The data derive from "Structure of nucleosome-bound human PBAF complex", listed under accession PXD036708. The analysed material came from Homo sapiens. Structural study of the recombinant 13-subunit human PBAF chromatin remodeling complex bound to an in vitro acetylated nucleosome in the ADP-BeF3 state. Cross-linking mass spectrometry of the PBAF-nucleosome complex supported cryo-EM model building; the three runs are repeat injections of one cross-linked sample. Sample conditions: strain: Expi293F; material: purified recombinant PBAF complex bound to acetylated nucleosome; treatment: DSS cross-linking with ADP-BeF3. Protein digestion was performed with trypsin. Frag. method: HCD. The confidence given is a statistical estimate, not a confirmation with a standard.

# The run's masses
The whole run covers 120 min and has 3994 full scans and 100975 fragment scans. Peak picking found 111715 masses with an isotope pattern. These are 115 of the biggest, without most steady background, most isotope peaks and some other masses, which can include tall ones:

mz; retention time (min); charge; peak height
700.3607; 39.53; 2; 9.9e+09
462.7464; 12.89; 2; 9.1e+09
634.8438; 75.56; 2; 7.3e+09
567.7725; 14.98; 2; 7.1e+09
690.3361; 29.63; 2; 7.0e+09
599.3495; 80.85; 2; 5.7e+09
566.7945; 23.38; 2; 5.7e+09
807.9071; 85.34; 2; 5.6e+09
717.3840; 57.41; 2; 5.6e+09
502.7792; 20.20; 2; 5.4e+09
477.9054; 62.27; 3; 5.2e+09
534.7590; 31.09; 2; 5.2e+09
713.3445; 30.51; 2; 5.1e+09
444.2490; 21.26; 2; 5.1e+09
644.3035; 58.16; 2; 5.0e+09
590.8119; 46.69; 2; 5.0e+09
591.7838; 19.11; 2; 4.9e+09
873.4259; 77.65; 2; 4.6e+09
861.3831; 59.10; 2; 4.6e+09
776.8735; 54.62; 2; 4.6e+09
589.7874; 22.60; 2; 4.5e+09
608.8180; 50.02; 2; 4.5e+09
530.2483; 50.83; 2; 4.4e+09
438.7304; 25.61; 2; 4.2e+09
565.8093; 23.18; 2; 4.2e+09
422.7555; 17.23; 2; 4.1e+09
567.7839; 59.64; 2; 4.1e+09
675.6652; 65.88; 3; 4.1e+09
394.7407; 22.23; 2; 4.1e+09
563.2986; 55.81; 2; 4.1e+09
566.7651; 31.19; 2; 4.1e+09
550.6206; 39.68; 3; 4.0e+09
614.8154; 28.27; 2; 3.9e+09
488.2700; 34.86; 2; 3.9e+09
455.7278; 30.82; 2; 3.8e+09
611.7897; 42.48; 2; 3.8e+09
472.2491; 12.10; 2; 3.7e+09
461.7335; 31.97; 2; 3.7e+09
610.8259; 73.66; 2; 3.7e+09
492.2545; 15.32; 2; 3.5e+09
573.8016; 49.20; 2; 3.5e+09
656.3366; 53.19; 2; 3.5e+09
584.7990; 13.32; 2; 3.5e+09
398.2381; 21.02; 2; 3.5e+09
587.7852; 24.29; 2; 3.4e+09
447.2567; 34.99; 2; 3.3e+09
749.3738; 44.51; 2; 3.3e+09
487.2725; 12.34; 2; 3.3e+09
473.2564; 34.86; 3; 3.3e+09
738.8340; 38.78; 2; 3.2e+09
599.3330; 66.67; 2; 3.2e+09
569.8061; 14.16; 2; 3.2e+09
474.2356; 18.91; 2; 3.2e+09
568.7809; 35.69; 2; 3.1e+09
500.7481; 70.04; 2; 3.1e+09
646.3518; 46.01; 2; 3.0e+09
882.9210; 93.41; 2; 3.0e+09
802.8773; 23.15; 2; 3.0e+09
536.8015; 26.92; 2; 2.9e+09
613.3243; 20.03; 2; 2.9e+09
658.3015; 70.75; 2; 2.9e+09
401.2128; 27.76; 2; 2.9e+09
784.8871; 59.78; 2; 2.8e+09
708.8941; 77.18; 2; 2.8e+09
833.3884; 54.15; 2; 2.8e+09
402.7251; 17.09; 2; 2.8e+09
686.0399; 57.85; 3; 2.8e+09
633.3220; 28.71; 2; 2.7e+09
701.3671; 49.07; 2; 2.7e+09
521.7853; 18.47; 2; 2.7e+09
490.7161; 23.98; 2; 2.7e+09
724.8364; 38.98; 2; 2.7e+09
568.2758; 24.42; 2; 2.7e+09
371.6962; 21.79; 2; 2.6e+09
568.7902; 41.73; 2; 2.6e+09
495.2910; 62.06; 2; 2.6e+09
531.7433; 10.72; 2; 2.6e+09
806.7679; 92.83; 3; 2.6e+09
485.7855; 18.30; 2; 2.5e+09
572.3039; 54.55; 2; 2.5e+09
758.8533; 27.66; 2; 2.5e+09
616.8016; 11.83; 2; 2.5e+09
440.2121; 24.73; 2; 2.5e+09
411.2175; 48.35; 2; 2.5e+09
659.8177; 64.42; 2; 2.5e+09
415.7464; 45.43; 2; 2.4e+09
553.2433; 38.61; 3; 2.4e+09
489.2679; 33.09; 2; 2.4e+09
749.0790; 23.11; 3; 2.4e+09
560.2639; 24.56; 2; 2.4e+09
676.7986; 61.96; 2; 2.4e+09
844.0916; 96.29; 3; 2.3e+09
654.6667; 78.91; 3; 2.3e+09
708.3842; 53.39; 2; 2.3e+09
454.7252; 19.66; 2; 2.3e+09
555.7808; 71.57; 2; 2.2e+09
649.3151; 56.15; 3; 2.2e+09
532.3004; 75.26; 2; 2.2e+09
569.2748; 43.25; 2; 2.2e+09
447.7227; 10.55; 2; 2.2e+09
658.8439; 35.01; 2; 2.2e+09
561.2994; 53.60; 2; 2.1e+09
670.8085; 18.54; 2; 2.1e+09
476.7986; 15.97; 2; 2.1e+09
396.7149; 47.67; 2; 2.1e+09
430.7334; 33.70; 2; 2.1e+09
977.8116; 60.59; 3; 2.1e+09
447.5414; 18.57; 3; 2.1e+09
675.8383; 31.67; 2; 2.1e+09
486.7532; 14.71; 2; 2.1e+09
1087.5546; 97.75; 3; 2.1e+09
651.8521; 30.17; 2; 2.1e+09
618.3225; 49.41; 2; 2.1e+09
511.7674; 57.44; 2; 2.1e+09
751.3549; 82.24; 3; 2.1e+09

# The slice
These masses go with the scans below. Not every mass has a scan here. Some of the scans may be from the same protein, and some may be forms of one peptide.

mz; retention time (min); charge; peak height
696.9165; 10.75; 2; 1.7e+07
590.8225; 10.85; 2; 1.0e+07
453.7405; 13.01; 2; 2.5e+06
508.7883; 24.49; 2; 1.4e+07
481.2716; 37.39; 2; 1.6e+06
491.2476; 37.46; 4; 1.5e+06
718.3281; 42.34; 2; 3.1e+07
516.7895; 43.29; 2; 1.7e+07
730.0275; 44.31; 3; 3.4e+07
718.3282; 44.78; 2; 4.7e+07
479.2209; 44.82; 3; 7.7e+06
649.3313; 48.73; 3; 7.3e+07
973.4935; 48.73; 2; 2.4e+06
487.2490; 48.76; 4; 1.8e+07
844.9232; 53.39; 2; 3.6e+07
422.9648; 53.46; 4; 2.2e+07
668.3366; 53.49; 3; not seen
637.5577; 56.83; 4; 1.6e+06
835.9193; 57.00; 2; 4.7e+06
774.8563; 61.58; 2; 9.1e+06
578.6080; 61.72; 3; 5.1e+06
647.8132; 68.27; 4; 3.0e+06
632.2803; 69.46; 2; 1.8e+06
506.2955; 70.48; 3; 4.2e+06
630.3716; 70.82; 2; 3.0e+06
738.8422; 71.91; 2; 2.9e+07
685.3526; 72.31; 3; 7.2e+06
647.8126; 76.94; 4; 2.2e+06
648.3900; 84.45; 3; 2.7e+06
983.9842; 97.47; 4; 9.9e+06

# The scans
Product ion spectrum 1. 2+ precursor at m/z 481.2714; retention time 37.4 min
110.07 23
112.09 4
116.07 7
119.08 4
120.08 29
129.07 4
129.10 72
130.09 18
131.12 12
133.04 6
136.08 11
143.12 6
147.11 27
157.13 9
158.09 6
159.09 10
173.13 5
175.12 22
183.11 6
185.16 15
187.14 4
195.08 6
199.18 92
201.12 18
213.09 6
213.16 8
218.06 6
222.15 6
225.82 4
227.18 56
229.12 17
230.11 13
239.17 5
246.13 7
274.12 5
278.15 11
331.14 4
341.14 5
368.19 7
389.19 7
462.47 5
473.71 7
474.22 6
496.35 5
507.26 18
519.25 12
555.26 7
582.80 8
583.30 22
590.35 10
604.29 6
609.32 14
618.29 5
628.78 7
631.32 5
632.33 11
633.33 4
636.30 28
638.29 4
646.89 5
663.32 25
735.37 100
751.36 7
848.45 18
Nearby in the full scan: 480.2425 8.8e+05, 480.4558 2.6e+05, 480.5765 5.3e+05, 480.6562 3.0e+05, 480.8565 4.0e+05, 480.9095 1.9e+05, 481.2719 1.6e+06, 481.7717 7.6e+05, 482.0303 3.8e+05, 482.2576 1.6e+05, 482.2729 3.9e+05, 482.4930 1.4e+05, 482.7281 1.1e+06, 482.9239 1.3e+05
Possible identities:
* LLVETQMK, 0.99
What each peak is:
147.11  y1
278.15  y2
507.26  y4
636.30  y5
735.37  y6
368.19  y6 2+
848.45  y7
227.18  b2
129.10  y1-H2O
130.09  y1-NH3
389.19  y3-NH3
618.29  y5-H2O
199.18  a2
185.16  internal LV-CO
201.12  internal VE-CO
213.16  internal LV
229.12  internal VE
230.11  internal TQ

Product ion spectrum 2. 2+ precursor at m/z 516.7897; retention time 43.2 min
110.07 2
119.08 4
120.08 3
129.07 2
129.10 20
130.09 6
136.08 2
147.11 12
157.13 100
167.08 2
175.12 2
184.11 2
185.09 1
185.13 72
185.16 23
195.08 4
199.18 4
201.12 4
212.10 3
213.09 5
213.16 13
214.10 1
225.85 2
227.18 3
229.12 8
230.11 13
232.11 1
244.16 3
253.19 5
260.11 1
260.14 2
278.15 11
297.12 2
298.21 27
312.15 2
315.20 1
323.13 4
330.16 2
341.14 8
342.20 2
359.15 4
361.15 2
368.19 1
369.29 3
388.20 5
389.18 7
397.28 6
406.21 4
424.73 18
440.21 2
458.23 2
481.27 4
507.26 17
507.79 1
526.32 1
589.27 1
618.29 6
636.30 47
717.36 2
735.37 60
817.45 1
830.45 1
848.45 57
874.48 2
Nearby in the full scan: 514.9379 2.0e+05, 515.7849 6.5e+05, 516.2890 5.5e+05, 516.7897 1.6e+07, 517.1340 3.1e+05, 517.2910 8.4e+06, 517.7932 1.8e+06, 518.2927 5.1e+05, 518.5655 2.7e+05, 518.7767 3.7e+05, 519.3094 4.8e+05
Relative to scan 1, this peptide measures about 71.04 Da heavier. Recurring here: scan 1's y1, y2, y4, y5, y6, y6 2+ and y7. Shifted by that mass: that scan's b2 to 298.21 (b3 here).
Possible identities:
* ALLVETQMK, 0.99
What each peak is:
147.11  y1
278.15  y2
406.21  y3
507.26  y4
636.30  y5
735.37  y6
368.19  y6 2+
848.45  y7
424.73  y7 2+
481.27  y8 2+
185.13  b2
298.21  b3
397.28  b4
526.32  b5
129.10  y1-H2O
130.09  y1-NH3
260.14  y2-H2O
388.20  y3-H2O
389.18  y3-NH3
618.29  y5-H2O
717.36  y6-H2O
830.45  y7-H2O
157.13  a2
369.29  a4
507.79  precursor-H2O 2+
185.16  internal LV-CO
199.18  internal LL-CO
201.12  internal VE-CO
212.10  internal TQ-H2O
213.16  internal LV
227.18  internal LL
229.12  internal VE
230.11  internal TQ
232.11  internal QM-CO
260.11  internal QM
312.15  internal VET-H2O
330.16  internal VET
341.14  internal ETQ-H2O
342.20  internal LVE
359.15  internal ETQ
361.15  internal TQM
458.23  internal VETQ

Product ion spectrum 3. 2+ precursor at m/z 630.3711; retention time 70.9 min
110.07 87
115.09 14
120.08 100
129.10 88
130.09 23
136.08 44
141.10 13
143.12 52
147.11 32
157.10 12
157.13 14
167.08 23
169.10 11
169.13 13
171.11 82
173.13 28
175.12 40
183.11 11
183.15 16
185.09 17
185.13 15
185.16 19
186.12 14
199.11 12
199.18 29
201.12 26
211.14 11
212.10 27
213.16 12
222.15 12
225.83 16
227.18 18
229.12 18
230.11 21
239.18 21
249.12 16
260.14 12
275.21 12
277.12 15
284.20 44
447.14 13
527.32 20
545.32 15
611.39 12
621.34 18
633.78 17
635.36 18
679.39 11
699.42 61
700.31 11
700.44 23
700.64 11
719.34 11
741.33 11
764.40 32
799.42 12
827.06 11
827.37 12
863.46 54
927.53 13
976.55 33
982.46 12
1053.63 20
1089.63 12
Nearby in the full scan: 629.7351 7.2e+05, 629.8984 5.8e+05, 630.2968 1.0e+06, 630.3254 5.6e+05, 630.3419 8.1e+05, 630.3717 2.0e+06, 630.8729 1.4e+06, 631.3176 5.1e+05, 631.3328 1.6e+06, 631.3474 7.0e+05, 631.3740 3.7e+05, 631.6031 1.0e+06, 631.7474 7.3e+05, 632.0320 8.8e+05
Possible identities:
* VALLVETQMKK, 0.99
What each peak is:
147.11  y1
275.21  y2
635.36  y5
764.40  y6
863.46  y7
976.55  y8
1089.63  y9
545.32  y9 2+
171.11  b2
284.20  b3
129.10  y1-H2O
130.09  y1-NH3
143.12  a2

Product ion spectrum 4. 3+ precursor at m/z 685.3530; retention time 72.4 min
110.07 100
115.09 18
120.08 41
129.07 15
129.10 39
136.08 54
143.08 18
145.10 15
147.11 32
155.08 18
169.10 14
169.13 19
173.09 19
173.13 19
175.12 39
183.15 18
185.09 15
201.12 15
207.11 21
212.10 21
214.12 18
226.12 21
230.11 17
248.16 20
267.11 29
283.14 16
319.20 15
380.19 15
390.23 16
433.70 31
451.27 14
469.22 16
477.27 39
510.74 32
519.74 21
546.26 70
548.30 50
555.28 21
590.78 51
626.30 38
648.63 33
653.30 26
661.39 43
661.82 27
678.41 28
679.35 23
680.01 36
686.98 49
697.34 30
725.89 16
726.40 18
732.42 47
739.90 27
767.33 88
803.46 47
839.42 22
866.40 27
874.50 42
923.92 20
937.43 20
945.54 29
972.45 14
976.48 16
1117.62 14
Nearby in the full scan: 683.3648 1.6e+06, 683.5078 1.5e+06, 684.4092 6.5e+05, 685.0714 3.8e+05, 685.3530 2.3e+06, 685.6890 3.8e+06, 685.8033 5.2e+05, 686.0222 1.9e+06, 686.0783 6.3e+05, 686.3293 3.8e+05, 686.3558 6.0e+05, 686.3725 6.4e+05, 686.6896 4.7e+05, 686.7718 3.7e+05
Possible identities:
* HEISEGNVATAAAAALASAATK, 0.99
What each peak is:
147.11  y1
248.16  y2
319.20  y3
390.23  y4
477.27  y5
548.30  y6
661.39  y7
732.42  y8
803.46  y9
874.50  y10
945.54  y11
1117.62  y13
267.11  b2
380.19  b3
767.33  b7
866.40  b8
433.70  b8 2+
937.43  b9
469.22  b9 2+
519.74  b10 2+
590.78  b12 2+
626.30  b13 2+
661.82  b14 2+
697.34  b15 2+
129.10  y1-H2O
510.74  b10-H2O 2+
546.26  b11-H2O 2+
653.30  b14-NH3 2+
679.35  precursor-H2O 3+
115.09  internal AA-CO
143.08  internal AA
145.10  internal AT-CO
155.08  internal AT-H2O
173.09  internal AT
173.13  internal IS-CO
201.12  internal IS
212.10  internal ASA-H2O
214.12  internal NV
230.11  internal ASA
110.07  Imm-H

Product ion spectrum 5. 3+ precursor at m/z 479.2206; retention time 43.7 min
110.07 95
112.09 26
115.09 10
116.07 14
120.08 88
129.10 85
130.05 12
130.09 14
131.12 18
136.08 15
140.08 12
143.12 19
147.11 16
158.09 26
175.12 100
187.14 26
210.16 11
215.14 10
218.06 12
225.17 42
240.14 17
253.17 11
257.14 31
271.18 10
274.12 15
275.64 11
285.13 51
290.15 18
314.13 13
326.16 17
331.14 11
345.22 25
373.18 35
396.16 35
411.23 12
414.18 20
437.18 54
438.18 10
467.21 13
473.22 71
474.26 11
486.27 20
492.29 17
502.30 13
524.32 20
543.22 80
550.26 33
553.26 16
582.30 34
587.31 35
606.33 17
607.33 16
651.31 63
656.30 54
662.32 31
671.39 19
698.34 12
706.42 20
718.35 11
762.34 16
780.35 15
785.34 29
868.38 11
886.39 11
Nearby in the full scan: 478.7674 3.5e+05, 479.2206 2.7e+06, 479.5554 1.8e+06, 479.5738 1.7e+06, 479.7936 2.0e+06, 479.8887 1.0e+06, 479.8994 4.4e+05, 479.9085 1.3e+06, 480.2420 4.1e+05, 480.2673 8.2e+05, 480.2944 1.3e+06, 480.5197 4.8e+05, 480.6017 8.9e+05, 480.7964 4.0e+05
Possible identities:
* HFEELETIM[+15.9949]DR, 0.99
What each peak is:
175.12  y1
290.15  y2
437.18  y3
550.26  y4
275.64  y4 2+
651.31  y5
326.16  y5 2+
780.35  y6
285.13  b2
414.18  b3
543.22  b4
656.30  b5
785.34  b6
886.39  b7
158.09  y1-NH3
373.18  y3-CH4SO
486.27  y4-CH4SO
587.31  y5-CH4SO
762.34  y6-H2O
396.16  b3-H2O
868.38  b7-H2O
257.14  a2
473.22  precursor-H2O 3+
187.14  internal TI-CO
215.14  internal TI
110.07  Imm-H
112.09  Imm-R-NH3
120.08  Imm-F

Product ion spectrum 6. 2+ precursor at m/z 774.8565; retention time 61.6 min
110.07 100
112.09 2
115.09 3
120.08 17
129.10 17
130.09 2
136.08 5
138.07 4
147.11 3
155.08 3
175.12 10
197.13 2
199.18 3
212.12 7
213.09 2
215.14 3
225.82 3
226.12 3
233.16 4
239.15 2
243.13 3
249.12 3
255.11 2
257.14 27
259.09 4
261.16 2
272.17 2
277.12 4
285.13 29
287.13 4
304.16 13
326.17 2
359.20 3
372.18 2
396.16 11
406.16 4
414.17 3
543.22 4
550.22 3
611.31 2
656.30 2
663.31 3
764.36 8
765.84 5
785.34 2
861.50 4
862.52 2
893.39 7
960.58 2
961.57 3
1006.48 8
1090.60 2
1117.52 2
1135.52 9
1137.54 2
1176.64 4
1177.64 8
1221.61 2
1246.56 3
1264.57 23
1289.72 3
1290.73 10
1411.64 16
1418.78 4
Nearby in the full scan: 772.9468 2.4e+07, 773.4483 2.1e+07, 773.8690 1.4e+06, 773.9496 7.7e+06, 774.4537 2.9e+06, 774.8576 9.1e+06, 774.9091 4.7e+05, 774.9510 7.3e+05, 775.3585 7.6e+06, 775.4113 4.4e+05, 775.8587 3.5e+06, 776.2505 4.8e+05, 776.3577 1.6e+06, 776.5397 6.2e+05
Against scan 5, this peptide measures about 113.06 Da heavier. The peaks in common include that scan's b2, b3, b4, b5 and b6. Moved by the same mass: scan 5's y4 to 663.31 (y5 here), y5 to 764.36 (y6 here), y6 to 893.39 (y7 here).
Possible identities:
* HFEELETIMDRE, 0.90
What each peak is:
304.16  y2
550.22  y4
663.31  y5
764.36  y6
893.39  y7
1006.48  y8
1135.52  y9
1264.57  y10
1411.64  y11
285.13  b2
414.17  b3
543.22  b4
656.30  b5
785.34  b6
287.13  y2-NH3
1117.52  y9-H2O
1246.56  y10-H2O
396.16  b3-H2O
257.14  a2
765.84  precursor-H2O 2+
197.13  internal TI-H2O
215.14  internal TI
243.13  internal EL
249.12  internal FE-CO
259.09  internal EE
277.12  internal FE
372.18  internal EEL
406.16  internal FEE
110.07  Imm-H
112.09  Imm-R-NH3
120.08  Imm-F

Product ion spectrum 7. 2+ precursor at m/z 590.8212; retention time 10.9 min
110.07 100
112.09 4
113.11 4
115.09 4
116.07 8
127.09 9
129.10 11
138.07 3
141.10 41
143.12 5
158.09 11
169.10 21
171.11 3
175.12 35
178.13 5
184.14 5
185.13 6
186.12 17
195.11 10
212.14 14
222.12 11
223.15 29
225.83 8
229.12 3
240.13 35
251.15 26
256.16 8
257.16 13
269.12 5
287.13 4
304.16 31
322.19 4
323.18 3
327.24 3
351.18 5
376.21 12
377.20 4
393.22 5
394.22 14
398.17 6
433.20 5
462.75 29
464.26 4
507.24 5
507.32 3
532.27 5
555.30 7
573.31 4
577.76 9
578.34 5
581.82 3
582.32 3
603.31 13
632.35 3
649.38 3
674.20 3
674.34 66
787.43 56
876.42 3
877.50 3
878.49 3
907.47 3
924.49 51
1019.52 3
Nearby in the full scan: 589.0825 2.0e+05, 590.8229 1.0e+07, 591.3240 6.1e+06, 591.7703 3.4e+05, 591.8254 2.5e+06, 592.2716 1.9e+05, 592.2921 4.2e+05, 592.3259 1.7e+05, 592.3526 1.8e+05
Possible identities:
* AK[+57.0215]HLAAVEER, 0.65
* [+57.0215]-AKHLAAVEER, 0.05
* something else, 0.30
The site of the modification is ambiguous.
What each peak is for the leading candidate:
175.12  y1
304.16  y2
433.20  y3
532.27  y4
603.31  y5
674.34  y6
787.43  y7
924.49  y8
462.75  y8 2+
555.30  y9 2+
257.16  b2
394.22  b3
578.34  b5
649.38  b6
158.09  y1-NH3
287.13  y2-NH3
907.47  y8-NH3
240.13  b2-NH3
376.21  b3-H2O
632.35  b6-NH3
581.82  precursor-H2O 2+
143.12  internal AV-CO
171.11  internal AV
185.13  internal LA
223.15  internal HL-CO
229.12  internal VE
251.15  internal HL
256.16  internal LAA
322.19  internal HLA
323.18  internal K[+57.0215]H
393.22  internal HLAA
110.07  Imm-H
112.09  Imm-R-NH3
582.32  precursor-H2O 2+ isotope

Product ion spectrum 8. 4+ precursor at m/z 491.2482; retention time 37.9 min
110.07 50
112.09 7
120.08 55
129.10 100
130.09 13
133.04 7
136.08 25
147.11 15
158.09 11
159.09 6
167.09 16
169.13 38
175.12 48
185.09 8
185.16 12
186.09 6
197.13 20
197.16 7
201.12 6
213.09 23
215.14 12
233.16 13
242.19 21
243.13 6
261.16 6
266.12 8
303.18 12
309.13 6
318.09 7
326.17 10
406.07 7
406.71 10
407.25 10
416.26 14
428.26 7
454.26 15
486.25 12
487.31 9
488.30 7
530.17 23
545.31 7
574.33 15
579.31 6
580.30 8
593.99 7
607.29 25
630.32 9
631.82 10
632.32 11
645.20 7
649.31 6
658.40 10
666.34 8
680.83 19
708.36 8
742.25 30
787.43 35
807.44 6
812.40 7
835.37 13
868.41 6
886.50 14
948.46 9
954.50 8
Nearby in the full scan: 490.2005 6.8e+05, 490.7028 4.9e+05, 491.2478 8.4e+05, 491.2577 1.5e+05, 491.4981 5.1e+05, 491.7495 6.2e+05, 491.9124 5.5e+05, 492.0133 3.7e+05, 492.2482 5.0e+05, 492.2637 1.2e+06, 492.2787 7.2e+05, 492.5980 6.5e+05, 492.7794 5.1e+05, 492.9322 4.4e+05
Possible identities:
* LRHFEELETIM[+15.9949]DREK, 0.90
What each peak is:
147.11  y1
407.25  b3
812.40  b6
406.71  b6 2+
708.36  b11 2+
129.10  y1-H2O
130.09  y1-NH3
630.32  y5-CH4SO
666.34  b5-NH3
110.07  Imm-H
112.09  Imm-R-NH3
120.08  Imm-F

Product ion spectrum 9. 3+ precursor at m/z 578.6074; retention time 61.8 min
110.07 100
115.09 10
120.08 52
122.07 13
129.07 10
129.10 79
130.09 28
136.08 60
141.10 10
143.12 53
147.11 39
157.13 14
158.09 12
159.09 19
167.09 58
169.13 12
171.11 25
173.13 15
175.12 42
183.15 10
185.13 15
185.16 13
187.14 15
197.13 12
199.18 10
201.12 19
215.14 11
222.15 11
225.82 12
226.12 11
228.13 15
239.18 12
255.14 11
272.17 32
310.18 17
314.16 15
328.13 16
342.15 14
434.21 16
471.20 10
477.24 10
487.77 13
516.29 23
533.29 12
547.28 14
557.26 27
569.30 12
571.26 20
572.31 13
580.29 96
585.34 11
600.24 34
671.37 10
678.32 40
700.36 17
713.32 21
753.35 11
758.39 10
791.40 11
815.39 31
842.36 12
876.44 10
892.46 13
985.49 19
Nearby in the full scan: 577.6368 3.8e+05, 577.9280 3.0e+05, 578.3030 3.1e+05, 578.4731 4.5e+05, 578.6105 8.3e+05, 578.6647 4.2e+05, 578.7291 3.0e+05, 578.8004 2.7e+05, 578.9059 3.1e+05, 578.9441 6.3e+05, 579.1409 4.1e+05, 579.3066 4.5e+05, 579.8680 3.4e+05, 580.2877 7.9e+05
Possible identities:
* H[+57.0215]FEELETIMDREK, 0.50
* [+57.0215]-HFEELETIMDREK, 0.15
* something else, 0.35
The site of the modification is ambiguous.
What each peak is for the leading candidate:
147.11  y1
547.28  y4
678.32  y5
791.40  y6
892.46  y7
342.15  b2
471.20  b3
600.24  b4
713.32  b5
842.36  b6
129.10  y1-H2O
130.09  y1-NH3
167.09  a1
314.16  a2
110.07  Imm-H
120.08  Imm-F

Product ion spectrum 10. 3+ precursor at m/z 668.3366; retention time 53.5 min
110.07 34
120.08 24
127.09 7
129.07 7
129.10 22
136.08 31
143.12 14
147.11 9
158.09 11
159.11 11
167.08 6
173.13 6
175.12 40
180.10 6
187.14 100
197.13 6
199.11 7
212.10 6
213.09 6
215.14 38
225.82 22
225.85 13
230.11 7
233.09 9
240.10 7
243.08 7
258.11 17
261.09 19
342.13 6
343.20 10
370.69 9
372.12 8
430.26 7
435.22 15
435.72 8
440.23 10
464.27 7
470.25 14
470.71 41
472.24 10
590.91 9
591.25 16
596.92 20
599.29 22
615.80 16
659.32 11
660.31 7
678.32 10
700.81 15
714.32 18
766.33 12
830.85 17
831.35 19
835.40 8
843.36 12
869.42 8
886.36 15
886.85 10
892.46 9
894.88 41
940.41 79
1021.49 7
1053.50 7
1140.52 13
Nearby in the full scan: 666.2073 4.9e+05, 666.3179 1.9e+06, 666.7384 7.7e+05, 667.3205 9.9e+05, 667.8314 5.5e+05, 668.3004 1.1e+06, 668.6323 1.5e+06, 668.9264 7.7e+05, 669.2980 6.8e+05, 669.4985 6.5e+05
Possible identities:
* LRH[+57.0215]FEELETIMDREK, 0.30
* something else, 0.70
What each peak is:
147.11  y1
678.32  y5
892.46  y7
1021.49  y8
464.27  b3
370.69  b5 2+
869.42  b6
435.22  b6 2+
129.10  y1-H2O
660.31  y5-H2O
127.09  b2-NH3 2+
110.07  Imm-H
120.08  Imm-F

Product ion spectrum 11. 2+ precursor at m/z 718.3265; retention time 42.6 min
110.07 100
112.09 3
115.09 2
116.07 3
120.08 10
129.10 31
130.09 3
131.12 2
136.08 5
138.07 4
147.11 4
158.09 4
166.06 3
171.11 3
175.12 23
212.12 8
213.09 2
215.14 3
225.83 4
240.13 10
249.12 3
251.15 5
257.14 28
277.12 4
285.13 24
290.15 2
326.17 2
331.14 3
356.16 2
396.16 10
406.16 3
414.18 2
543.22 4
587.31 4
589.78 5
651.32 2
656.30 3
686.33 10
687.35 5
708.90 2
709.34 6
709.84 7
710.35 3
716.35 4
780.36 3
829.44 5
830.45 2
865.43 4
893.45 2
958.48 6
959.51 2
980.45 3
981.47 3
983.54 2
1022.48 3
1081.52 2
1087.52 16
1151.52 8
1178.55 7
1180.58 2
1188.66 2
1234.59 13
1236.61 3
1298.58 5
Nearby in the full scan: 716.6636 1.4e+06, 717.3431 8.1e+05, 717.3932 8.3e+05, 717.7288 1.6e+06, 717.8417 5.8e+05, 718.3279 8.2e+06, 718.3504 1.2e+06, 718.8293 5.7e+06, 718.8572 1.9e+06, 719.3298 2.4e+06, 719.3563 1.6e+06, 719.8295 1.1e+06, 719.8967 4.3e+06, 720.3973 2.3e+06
The same neutral mass as scan 5, in a different charge state. Shared peaks include that scan's b2, b3, b4, b5, y1, y2, y5 and y6.
Possible identities:
* HFEELETIM[+15.9949]DR, 0.99
What each peak is:
175.12  y1
290.15  y2
651.32  y5
780.36  y6
893.45  y7
1022.48  y8
1151.52  y9
1298.58  y10
285.13  b2
414.18  b3
543.22  b4
656.30  b5
158.09  y1-NH3
587.31  y5-CH4SO
716.35  y6-CH4SO
829.44  y7-CH4SO
958.48  y8-CH4SO
1087.52  y9-CH4SO
1234.59  y10-CH4SO
396.16  b3-H2O
981.47  b8-H2O
257.14  a2
686.33  precursor-CH4SO 2+
709.34  precursor-H2O 2+
215.14  internal TI
249.12  internal FE-CO
277.12  internal FE
406.16  internal FEE
110.07  Imm-H
112.09  Imm-R-NH3
120.08  Imm-F
709.84  precursor-H2O 2+ isotope

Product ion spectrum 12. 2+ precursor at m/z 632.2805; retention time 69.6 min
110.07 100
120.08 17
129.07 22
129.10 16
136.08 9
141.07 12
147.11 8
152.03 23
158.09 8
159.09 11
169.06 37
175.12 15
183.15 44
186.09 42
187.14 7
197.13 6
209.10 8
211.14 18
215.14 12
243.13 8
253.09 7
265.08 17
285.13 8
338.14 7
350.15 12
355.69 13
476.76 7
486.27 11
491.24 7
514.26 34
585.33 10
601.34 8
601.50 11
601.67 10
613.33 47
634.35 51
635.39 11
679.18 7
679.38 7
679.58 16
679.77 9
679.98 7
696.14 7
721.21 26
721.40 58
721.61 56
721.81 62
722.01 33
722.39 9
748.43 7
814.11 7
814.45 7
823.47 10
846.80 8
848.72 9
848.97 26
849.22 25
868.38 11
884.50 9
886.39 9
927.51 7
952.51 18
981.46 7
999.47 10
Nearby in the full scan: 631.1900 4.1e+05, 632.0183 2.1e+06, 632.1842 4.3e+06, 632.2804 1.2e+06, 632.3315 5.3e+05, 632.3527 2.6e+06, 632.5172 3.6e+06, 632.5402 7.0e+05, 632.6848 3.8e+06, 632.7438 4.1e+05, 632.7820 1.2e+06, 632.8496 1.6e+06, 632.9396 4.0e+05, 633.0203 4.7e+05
Possible identities: not identified

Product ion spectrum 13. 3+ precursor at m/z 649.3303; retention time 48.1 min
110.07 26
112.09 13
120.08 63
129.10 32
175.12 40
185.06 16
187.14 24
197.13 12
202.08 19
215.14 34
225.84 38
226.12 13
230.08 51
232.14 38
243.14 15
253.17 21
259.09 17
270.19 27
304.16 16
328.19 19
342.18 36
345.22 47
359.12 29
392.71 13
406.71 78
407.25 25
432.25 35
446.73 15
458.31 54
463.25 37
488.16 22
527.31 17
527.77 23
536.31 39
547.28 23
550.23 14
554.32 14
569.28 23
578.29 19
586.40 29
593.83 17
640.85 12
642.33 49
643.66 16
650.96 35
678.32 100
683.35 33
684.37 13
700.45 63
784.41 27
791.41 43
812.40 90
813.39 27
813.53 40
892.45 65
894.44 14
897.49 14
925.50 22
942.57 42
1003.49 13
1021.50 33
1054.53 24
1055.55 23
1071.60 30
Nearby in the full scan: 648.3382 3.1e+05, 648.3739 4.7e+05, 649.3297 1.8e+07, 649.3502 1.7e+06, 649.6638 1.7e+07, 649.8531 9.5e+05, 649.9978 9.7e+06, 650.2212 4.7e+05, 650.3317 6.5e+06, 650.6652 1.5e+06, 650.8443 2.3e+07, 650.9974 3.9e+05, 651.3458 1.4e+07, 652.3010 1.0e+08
Against scan 8, this peptide measures about 15.99 Da lighter. The peaks in common include that scan's b3, b6 and b6 2+.
Possible identities:
* LRHFEELETIMDREK, 0.99
What each peak is:
432.25  y3
547.28  y4
678.32  y5
791.41  y6
892.45  y7
446.73  y7 2+
1021.50  y8
270.19  b2
407.25  b3
554.32  b4
683.35  b5
342.18  b5 2+
812.40  b6
406.71  b6 2+
925.50  b7
463.25  b7 2+
1054.53  b8
527.77  b8 2+
578.29  b9 2+
129.10  y1-H2O
1003.49  y8-H2O
253.17  b2-NH3
536.31  b4-H2O
569.28  b9-H2O 2+
784.41  a6
897.49  a7
643.66  precursor-NH3 3+
187.14  internal TI-CO
197.13  internal TI-H2O
215.14  internal TI
243.14  internal EL
259.09  internal EE
110.07  Imm-H
112.09  Imm-R-NH3
120.08  Imm-F

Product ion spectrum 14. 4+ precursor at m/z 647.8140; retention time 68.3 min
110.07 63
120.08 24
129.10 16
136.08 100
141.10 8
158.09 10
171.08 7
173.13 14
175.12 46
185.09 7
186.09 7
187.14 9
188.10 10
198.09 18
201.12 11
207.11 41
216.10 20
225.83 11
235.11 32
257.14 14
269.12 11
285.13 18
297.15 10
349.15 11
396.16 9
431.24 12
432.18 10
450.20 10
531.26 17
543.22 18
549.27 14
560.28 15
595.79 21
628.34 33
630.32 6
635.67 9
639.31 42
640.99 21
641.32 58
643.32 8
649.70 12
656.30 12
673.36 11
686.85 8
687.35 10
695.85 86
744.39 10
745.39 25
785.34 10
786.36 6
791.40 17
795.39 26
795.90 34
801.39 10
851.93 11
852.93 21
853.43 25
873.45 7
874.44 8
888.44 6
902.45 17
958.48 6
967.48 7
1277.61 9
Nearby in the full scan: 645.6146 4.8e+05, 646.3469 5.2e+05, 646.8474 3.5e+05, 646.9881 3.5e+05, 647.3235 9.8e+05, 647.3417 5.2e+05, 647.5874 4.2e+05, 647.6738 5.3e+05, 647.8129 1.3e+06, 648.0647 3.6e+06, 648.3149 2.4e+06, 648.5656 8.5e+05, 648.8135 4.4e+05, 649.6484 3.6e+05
Possible identities:
* HFEELETIMDREK[+57.0215]EALEQQR, 0.45
* HFEELETIM[+57.0215]DREKEALEQQR, 0.10
* HFEELETIMDRE[+57.0215]KEALEQQR, 0.10
* HFEELETIMD[+57.0215]REKEALEQQR, 0.10
* something else, 0.25
The site of the modification is ambiguous.
What each peak is for the leading candidate:
175.12  y1
431.24  y3
560.28  y4
673.36  y5
744.39  y6
873.45  y7
795.39  y12 2+
851.93  y13 2+
902.45  y14 2+
285.13  b2
543.22  b4
656.30  b5
785.34  b6
639.31  b15 3+
158.09  y1-NH3
958.48  y15-NH3 2+
396.16  b3-H2O
257.14  a2
643.32  precursor-H2O 4+
110.07  Imm-H
120.08  Imm-F

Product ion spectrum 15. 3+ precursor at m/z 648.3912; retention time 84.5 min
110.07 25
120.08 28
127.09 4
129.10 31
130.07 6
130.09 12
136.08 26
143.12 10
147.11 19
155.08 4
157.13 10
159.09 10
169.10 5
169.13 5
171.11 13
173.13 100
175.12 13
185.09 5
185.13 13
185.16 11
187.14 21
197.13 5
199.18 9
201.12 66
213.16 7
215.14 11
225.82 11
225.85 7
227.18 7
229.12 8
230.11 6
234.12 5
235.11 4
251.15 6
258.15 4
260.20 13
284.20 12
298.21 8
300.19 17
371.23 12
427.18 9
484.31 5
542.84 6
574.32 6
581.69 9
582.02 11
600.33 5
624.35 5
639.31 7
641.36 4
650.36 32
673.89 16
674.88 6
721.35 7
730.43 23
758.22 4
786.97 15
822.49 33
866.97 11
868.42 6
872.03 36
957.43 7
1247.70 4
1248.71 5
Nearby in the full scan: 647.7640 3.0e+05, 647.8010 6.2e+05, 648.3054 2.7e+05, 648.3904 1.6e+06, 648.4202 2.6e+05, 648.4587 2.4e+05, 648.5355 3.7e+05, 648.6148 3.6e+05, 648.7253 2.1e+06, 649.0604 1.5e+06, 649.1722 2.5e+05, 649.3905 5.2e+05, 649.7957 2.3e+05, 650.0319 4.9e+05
Possible identities:
* SLVALLVETQMKKLEIK, 0.99
What each peak is:
147.11  y1
260.20  y2
1247.70  y10
624.35  y10 2+
673.89  y11 2+
730.43  y12 2+
786.97  y13 2+
822.49  y14 2+
872.03  y15 2+
581.69  y15 3+
201.12  b2
300.19  b3
371.23  b4
484.31  b5
129.10  y1-H2O
130.09  y1-NH3
173.13  a2
143.12  internal VA-CO
157.13  internal AL-CO
171.11  internal VA
185.13  internal AL
185.16  internal LV-CO
199.18  internal LL-CO
213.16  internal LV
227.18  internal LL
229.12  internal VE
230.11  internal TQ
284.20  internal LVA
298.21  internal ALL
582.02  y15 3+ isotope
1248.71  y10 isotope

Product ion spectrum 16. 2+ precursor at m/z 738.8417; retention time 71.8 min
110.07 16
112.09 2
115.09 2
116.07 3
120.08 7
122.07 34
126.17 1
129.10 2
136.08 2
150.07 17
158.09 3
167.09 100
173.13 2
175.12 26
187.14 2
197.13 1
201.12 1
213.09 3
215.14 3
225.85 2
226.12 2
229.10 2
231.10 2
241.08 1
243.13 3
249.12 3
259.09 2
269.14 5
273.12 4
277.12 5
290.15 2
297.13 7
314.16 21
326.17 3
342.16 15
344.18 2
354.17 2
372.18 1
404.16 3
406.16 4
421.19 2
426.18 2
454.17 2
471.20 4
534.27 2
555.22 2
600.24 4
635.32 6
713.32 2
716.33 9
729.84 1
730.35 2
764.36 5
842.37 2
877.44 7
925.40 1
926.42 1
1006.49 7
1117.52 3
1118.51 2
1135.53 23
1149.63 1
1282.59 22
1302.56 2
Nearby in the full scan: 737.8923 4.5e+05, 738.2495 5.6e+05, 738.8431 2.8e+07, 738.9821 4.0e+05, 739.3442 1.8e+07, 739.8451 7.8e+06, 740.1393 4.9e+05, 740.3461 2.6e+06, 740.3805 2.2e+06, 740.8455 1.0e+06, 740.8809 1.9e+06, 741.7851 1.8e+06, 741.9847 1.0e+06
Possible identities:
* H[+57.0215]FEELETIMDR, 0.65
* [+57.0215]-HFEELETIMDR, 0.25
The site of the modification is ambiguous.
What each peak is for the leading candidate:
175.12  y1
290.15  y2
421.19  y3
534.27  y4
635.32  y5
764.36  y6
877.44  y7
1006.49  y8
1135.53  y9
1282.59  y10
342.16  b2
471.20  b3
600.24  b4
713.32  b5
842.37  b6
1302.56  b10
158.09  y1-NH3
273.12  y2-NH3
404.16  y3-NH3
1117.52  y9-H2O
1118.51  y9-NH3
925.40  b7-H2O
167.09  a1
314.16  a2
187.14  internal TI-CO
197.13  internal TI-H2O
213.09  internal ET-H2O
215.14  internal TI
231.10  internal ET
241.08  internal EE-H2O
243.13  internal EL
249.12  internal FE-CO
259.09  internal EE
277.12  internal FE
326.17  internal LET-H2O
344.18  internal LET
354.17  internal EEL-H2O
372.18  internal EEL
406.16  internal FEE
110.07  Imm-H
112.09  Imm-R-NH3
120.08  Imm-F

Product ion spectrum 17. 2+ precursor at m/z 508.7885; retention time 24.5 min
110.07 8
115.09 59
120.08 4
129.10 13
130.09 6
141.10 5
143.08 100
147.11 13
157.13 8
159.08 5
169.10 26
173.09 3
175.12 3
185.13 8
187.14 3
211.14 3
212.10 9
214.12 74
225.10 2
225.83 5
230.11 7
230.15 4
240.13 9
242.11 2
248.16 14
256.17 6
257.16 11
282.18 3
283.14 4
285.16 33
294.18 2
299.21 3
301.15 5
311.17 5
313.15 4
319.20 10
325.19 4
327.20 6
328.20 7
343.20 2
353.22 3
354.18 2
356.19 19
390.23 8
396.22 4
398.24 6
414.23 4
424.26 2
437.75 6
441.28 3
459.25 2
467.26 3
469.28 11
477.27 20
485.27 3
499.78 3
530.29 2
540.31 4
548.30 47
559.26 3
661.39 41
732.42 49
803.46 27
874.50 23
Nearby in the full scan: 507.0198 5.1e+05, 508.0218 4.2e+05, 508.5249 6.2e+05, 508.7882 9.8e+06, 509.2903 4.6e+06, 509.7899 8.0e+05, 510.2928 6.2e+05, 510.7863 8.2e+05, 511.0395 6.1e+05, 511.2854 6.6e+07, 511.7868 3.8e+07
Compared with scan 4, this peptide measures about 1037.47 Da lighter. The peaks in common include scan 4's y3, y4, y5, y6, y7, y8, y9 and y10.
Possible identities:
* AAAAALASAATK, 0.99
What each peak is:
147.11  y1
248.16  y2
319.20  y3
390.23  y4
477.27  y5
548.30  y6
661.39  y7
732.42  y8
803.46  y9
874.50  y10
437.75  y10 2+
143.08  b2
214.12  b3
285.16  b4
356.19  b5
469.28  b6
540.31  b7
129.10  y1-H2O
130.09  y1-NH3
230.15  y2-H2O
459.25  y5-H2O
530.29  y6-H2O
115.09  a2
257.16  a4
328.20  a5
441.28  a6
499.78  precursor-H2O 2+
157.13  internal AL-CO
159.08  internal AS
173.09  internal AT
185.13  internal AL
212.10  internal ASA-H2O
230.11  internal ASA
256.17  internal AAL
301.15  internal ASAA
327.20  internal AAAL
343.20  internal ALAS

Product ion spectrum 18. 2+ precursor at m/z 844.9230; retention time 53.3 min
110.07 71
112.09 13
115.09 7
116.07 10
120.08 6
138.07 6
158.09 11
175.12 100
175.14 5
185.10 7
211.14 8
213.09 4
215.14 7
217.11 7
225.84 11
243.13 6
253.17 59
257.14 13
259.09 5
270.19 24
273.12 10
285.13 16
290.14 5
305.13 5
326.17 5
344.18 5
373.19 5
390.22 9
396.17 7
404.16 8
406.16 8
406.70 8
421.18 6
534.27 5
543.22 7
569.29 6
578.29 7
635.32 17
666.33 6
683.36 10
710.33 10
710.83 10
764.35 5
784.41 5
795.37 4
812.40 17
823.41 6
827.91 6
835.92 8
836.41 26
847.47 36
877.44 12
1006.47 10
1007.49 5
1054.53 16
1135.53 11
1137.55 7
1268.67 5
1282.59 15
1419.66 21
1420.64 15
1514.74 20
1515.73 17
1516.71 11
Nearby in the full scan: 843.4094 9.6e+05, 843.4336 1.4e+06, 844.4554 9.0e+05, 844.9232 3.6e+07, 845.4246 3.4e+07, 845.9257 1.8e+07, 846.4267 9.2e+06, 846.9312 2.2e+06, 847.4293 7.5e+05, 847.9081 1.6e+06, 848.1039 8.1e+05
Compared with scan 13, this peptide measures about 257.14 Da lighter. Recurring here: scan 13's b2, b5, b6, b6 2+, b8 and b9 2+. Moved by the same mass: scan 13's y3 to 175.12 (y1 here), y4 to 290.14 (y2 here), y5 to 421.18 (y3 here), y6 to 534.27 (y4 here), y7 to 635.32 (y5 here).
Possible identities:
* LRHFEELETIMDR, 0.99
What each peak is:
175.12  y1
290.14  y2
421.18  y3
534.27  y4
635.32  y5
764.35  y6
877.44  y7
1006.47  y8
1135.53  y9
1282.59  y10
1419.66  y11
710.33  y11 2+
270.19  b2
683.36  b5
812.40  b6
406.70  b6 2+
1054.53  b8
578.29  b9 2+
1268.67  b10
1514.74  b12
158.09  y1-NH3
273.12  y2-NH3
404.16  y3-NH3
253.17  b2-NH3
390.22  b3-NH3
666.33  b5-NH3
795.37  b6-NH3
1137.55  b9-H2O
569.29  b9-H2O 2+
784.41  a6
835.92  precursor-H2O 2+
836.41  precursor-NH3 2+
215.14  internal TI
243.13  internal EL
257.14  internal HF-CO
259.09  internal EE
285.13  internal HF
326.17  internal LET-H2O
344.18  internal LET
406.16  internal FEE
543.22  internal HFEE
110.07  Imm-H
112.09  Imm-R-NH3
120.08  Imm-F
710.83  y11 2+ isotope

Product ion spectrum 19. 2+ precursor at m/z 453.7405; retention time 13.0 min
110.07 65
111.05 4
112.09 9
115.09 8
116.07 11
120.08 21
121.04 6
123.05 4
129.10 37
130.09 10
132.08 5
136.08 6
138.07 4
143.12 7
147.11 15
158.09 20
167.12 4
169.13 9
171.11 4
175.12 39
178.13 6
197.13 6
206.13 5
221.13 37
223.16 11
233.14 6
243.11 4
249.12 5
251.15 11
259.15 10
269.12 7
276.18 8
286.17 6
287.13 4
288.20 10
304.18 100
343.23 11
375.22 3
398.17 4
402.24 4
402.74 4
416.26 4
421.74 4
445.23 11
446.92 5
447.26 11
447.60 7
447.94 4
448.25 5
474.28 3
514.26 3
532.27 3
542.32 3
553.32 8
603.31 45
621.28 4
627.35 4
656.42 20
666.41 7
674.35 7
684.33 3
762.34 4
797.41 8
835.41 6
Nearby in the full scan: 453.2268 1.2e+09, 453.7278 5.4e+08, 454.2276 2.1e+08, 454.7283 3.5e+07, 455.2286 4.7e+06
Possible identities: none found

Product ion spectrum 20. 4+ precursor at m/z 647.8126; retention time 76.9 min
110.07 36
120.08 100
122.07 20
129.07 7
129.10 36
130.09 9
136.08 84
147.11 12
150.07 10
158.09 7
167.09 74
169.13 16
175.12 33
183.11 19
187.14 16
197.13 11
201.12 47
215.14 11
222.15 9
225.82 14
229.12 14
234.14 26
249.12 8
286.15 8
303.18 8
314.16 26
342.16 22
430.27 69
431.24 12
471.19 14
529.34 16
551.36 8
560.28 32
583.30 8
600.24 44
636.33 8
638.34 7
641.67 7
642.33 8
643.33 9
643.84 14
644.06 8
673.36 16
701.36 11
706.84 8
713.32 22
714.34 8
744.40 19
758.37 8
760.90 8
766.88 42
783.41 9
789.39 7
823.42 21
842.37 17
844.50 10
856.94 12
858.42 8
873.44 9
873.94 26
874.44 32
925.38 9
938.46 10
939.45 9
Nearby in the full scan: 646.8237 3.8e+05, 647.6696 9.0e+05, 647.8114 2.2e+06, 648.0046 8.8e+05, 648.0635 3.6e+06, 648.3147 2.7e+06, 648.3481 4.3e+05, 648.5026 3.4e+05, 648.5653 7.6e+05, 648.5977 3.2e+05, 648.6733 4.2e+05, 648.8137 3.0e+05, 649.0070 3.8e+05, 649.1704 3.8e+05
Possible identities:
* [+57.0215]-HFEELETIMDREKEALEQQR, 0.40
* H[+57.0215]FEELETIMDREKEALEQQR, 0.30
* something else, 0.30
The site of the modification is ambiguous.
What each peak is for the leading candidate:
175.12  y1
303.18  y2
560.28  y4
673.36  y5
744.40  y6
873.44  y7
643.84  y10 2+
701.36  y11 2+
766.88  y12 2+
823.42  y13 2+
873.94  y14 2+
938.46  y15 2+
342.16  b2
471.19  b3
600.24  b4
713.32  b5
842.37  b6
158.09  y1-NH3
286.15  y2-NH3
167.09  a1
314.16  a2
187.14  internal TI-CO
197.13  internal TI-H2O
215.14  internal TI
110.07  Imm-H
120.08  Imm-F
874.44  y14 2+ isotope

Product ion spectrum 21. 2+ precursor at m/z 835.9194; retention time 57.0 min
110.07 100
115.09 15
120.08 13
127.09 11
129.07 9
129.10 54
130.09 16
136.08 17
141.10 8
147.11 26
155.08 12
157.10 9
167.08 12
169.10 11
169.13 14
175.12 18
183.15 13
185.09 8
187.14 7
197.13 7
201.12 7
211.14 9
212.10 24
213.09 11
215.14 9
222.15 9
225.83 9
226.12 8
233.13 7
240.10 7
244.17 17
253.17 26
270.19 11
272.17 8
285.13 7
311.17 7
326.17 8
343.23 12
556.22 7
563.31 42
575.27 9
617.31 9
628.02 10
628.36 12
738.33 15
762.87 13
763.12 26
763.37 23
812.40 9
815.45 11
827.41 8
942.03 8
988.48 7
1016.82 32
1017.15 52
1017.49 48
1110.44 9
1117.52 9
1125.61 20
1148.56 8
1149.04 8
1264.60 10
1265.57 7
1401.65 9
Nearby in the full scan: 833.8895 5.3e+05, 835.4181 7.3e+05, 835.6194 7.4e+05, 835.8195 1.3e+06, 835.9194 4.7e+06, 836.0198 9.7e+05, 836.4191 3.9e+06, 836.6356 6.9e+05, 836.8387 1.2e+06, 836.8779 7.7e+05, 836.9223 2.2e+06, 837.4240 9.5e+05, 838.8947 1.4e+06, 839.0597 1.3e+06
Possible identities:
* LRHFEELETIMD[-18.0106]R, 0.35
* LRHFEELET[-18.0106]IMDR, 0.35
* something else, 0.30
The site of the modification is ambiguous.
What each peak is for the leading candidate:
175.12  y1
617.31  y5
988.48  y8
1117.52  y9
1401.65  y11
270.19  b2
812.40  b6
253.17  b2-NH3
827.41  precursor-NH3 2+
110.07  Imm-H
120.08  Imm-F

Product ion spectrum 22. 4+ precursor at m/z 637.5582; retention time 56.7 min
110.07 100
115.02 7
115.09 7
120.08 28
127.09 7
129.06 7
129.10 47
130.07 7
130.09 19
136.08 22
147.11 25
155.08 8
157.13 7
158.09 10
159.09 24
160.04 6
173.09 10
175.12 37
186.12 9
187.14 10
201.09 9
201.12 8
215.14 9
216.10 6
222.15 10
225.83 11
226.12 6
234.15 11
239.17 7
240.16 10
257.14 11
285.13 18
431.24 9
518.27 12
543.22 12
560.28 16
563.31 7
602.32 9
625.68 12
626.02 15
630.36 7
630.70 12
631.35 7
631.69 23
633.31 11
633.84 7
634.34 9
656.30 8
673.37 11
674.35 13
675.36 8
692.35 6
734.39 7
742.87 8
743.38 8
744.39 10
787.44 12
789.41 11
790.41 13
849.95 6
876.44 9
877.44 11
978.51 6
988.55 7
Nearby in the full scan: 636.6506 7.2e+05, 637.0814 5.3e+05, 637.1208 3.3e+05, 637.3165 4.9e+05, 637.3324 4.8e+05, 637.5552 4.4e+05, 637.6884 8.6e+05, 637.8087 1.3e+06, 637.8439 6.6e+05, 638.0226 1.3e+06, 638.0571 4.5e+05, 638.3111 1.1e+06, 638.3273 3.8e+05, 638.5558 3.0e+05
Against scan 5, this peptide measures about 1111.56 Da heavier. Recurring here: scan 5's b2, b4, b5 and y1.
Possible identities:
* HFEELETIM[+15.9949]DREKEALEQQR, 0.90
What each peak is:
175.12  y1
431.24  y3
560.28  y4
673.37  y5
744.39  y6
285.13  b2
543.22  b4
656.30  b5
158.09  y1-NH3
692.35  y11-H2O 2+
257.14  a2
633.31  precursor-NH3 4+
110.07  Imm-H
120.08  Imm-F

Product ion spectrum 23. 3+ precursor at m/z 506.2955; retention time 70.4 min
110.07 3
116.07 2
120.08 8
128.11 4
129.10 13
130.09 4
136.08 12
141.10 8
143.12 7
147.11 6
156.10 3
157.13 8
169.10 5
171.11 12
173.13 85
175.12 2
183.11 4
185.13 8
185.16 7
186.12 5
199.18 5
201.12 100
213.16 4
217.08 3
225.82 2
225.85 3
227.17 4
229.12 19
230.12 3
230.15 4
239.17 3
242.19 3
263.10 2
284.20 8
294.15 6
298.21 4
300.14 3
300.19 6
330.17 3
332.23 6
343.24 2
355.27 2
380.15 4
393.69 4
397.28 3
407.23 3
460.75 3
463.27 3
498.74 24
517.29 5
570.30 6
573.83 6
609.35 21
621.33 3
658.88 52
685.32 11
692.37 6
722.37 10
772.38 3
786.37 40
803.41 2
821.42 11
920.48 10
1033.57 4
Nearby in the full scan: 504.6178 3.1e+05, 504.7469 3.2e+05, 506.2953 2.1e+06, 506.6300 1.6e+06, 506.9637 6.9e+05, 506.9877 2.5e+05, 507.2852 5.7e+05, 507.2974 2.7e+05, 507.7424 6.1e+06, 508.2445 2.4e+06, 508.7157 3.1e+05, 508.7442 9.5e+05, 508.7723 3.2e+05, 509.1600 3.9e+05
Relative to scan 15, this peptide measures about 426.29 Da lighter. Shared peaks include that scan's b2, b3 and y1. Moved by the same mass, divided by the ion's charge: scan 15's y10 to 821.42 (y6 here), y11 2+ to 460.75 (y7 2+ here), y12 2+ to 517.29 (y8 2+ here), y13 2+ to 573.83 (y9 2+ here), y14 2+ to 609.35 (y10 2+ here).
Possible identities:
* SLVALLVETQMK[+57.0215]K, 0.90
What each peak is:
147.11  y1
332.23  y2
463.27  y3
692.37  y5
821.42  y6
920.48  y7
460.75  y7 2+
1033.57  y8
517.29  y8 2+
573.83  y9 2+
609.35  y10 2+
658.88  y11 2+
201.12  b2
300.19  b3
129.10  y1-H2O
130.09  y1-NH3
803.41  y6-H2O
183.11  b2-H2O
173.13  a2
143.12  internal VA-CO
157.13  internal AL-CO
171.11  internal VA
185.13  internal AL
185.16  internal LV-CO
199.18  internal LL-CO
213.16  internal LV
227.17  internal LL
229.12  internal VE
284.20  internal LVA
298.21  internal ALL
330.17  internal VET
397.28  internal LVAL

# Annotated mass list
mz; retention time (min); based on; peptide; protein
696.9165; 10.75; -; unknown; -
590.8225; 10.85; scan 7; AK[+57.0215]HLAAVEER (uncertain); SMARCC1 (or a close relative), if the peptide is right
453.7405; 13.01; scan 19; unknown; -
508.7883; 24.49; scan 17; AAAAALASAATK; SMARCC1
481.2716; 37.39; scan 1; LLVETQMK; SMARCC1 (or a close relative)
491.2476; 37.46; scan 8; LRHFEELETIM[+15.9949]DREK; SMARCC1
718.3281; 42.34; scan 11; HFEELETIM[+15.9949]DR; SMARCC1 (or a close relative)
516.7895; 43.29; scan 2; ALLVETQMK; SMARCC1 (or a close relative)
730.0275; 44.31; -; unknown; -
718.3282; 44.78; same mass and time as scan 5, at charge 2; HFEELETIM[+15.9949]DR; SMARCC1 (or a close relative)
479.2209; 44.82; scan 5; HFEELETIM[+15.9949]DR; SMARCC1 (or a close relative)
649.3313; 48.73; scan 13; LRHFEELETIMDREK; SMARCC1
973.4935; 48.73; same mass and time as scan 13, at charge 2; LRHFEELETIMDREK; SMARCC1
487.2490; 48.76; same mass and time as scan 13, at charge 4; LRHFEELETIMDREK; SMARCC1
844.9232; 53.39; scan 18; LRHFEELETIMDR; SMARCC1 (or a close relative)
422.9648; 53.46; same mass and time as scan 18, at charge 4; LRHFEELETIMDR; SMARCC1 (or a close relative)
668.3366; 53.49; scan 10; LRH[+57.0215]FEELETIMDREK (only a guess); SMARCC1, if the peptide is right
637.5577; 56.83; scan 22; HFEELETIM[+15.9949]DREKEALEQQR; SMARCC1
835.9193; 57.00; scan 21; LRHFEELETIMD[-18.0106]R (only a guess); SMARCC1 (or a close relative), if the peptide is right
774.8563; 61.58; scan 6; HFEELETIMDRE; SMARCC1 (or a close relative)
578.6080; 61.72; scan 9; H[+57.0215]FEELETIMDREK (uncertain); SMARCC1, if the peptide is right
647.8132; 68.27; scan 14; HFEELETIMDREK[+57.0215]EALEQQR (only a guess); SMARCC1, if the peptide is right
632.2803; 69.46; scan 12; unknown; -
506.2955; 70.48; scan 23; SLVALLVETQMK[+57.0215]K; SMARCC1 (or a close relative)
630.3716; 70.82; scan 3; VALLVETQMKK; SMARCC1 (or a close relative)
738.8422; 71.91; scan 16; H[+57.0215]FEELETIMDR (site uncertain); SMARCC1 (or a close relative)
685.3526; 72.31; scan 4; HEISEGNVATAAAAALASAATK; SMARCC1
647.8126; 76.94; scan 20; [+57.0215]-HFEELETIMDREKEALEQQR (only a guess); SMARCC1, if the peptide is right
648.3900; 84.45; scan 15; SLVALLVETQMKKLEIK; SMARCC1 (or a close relative)
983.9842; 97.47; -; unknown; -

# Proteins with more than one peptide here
- Scans 1, 2, 3, 4, 5, 6, 8, 11, 13, 15, 16, 17, 18, 22 and 23: 12 peptides of SWI/SNF complex subunit SMARCC1 (SMARCC1, Q92922). These scans cover residues 859-880 and 894-932 of its 1105 residues. 8 of the peptides could also come from a close relative. Scans 7, 9, 10, 14, 20 and 21 may belong here too.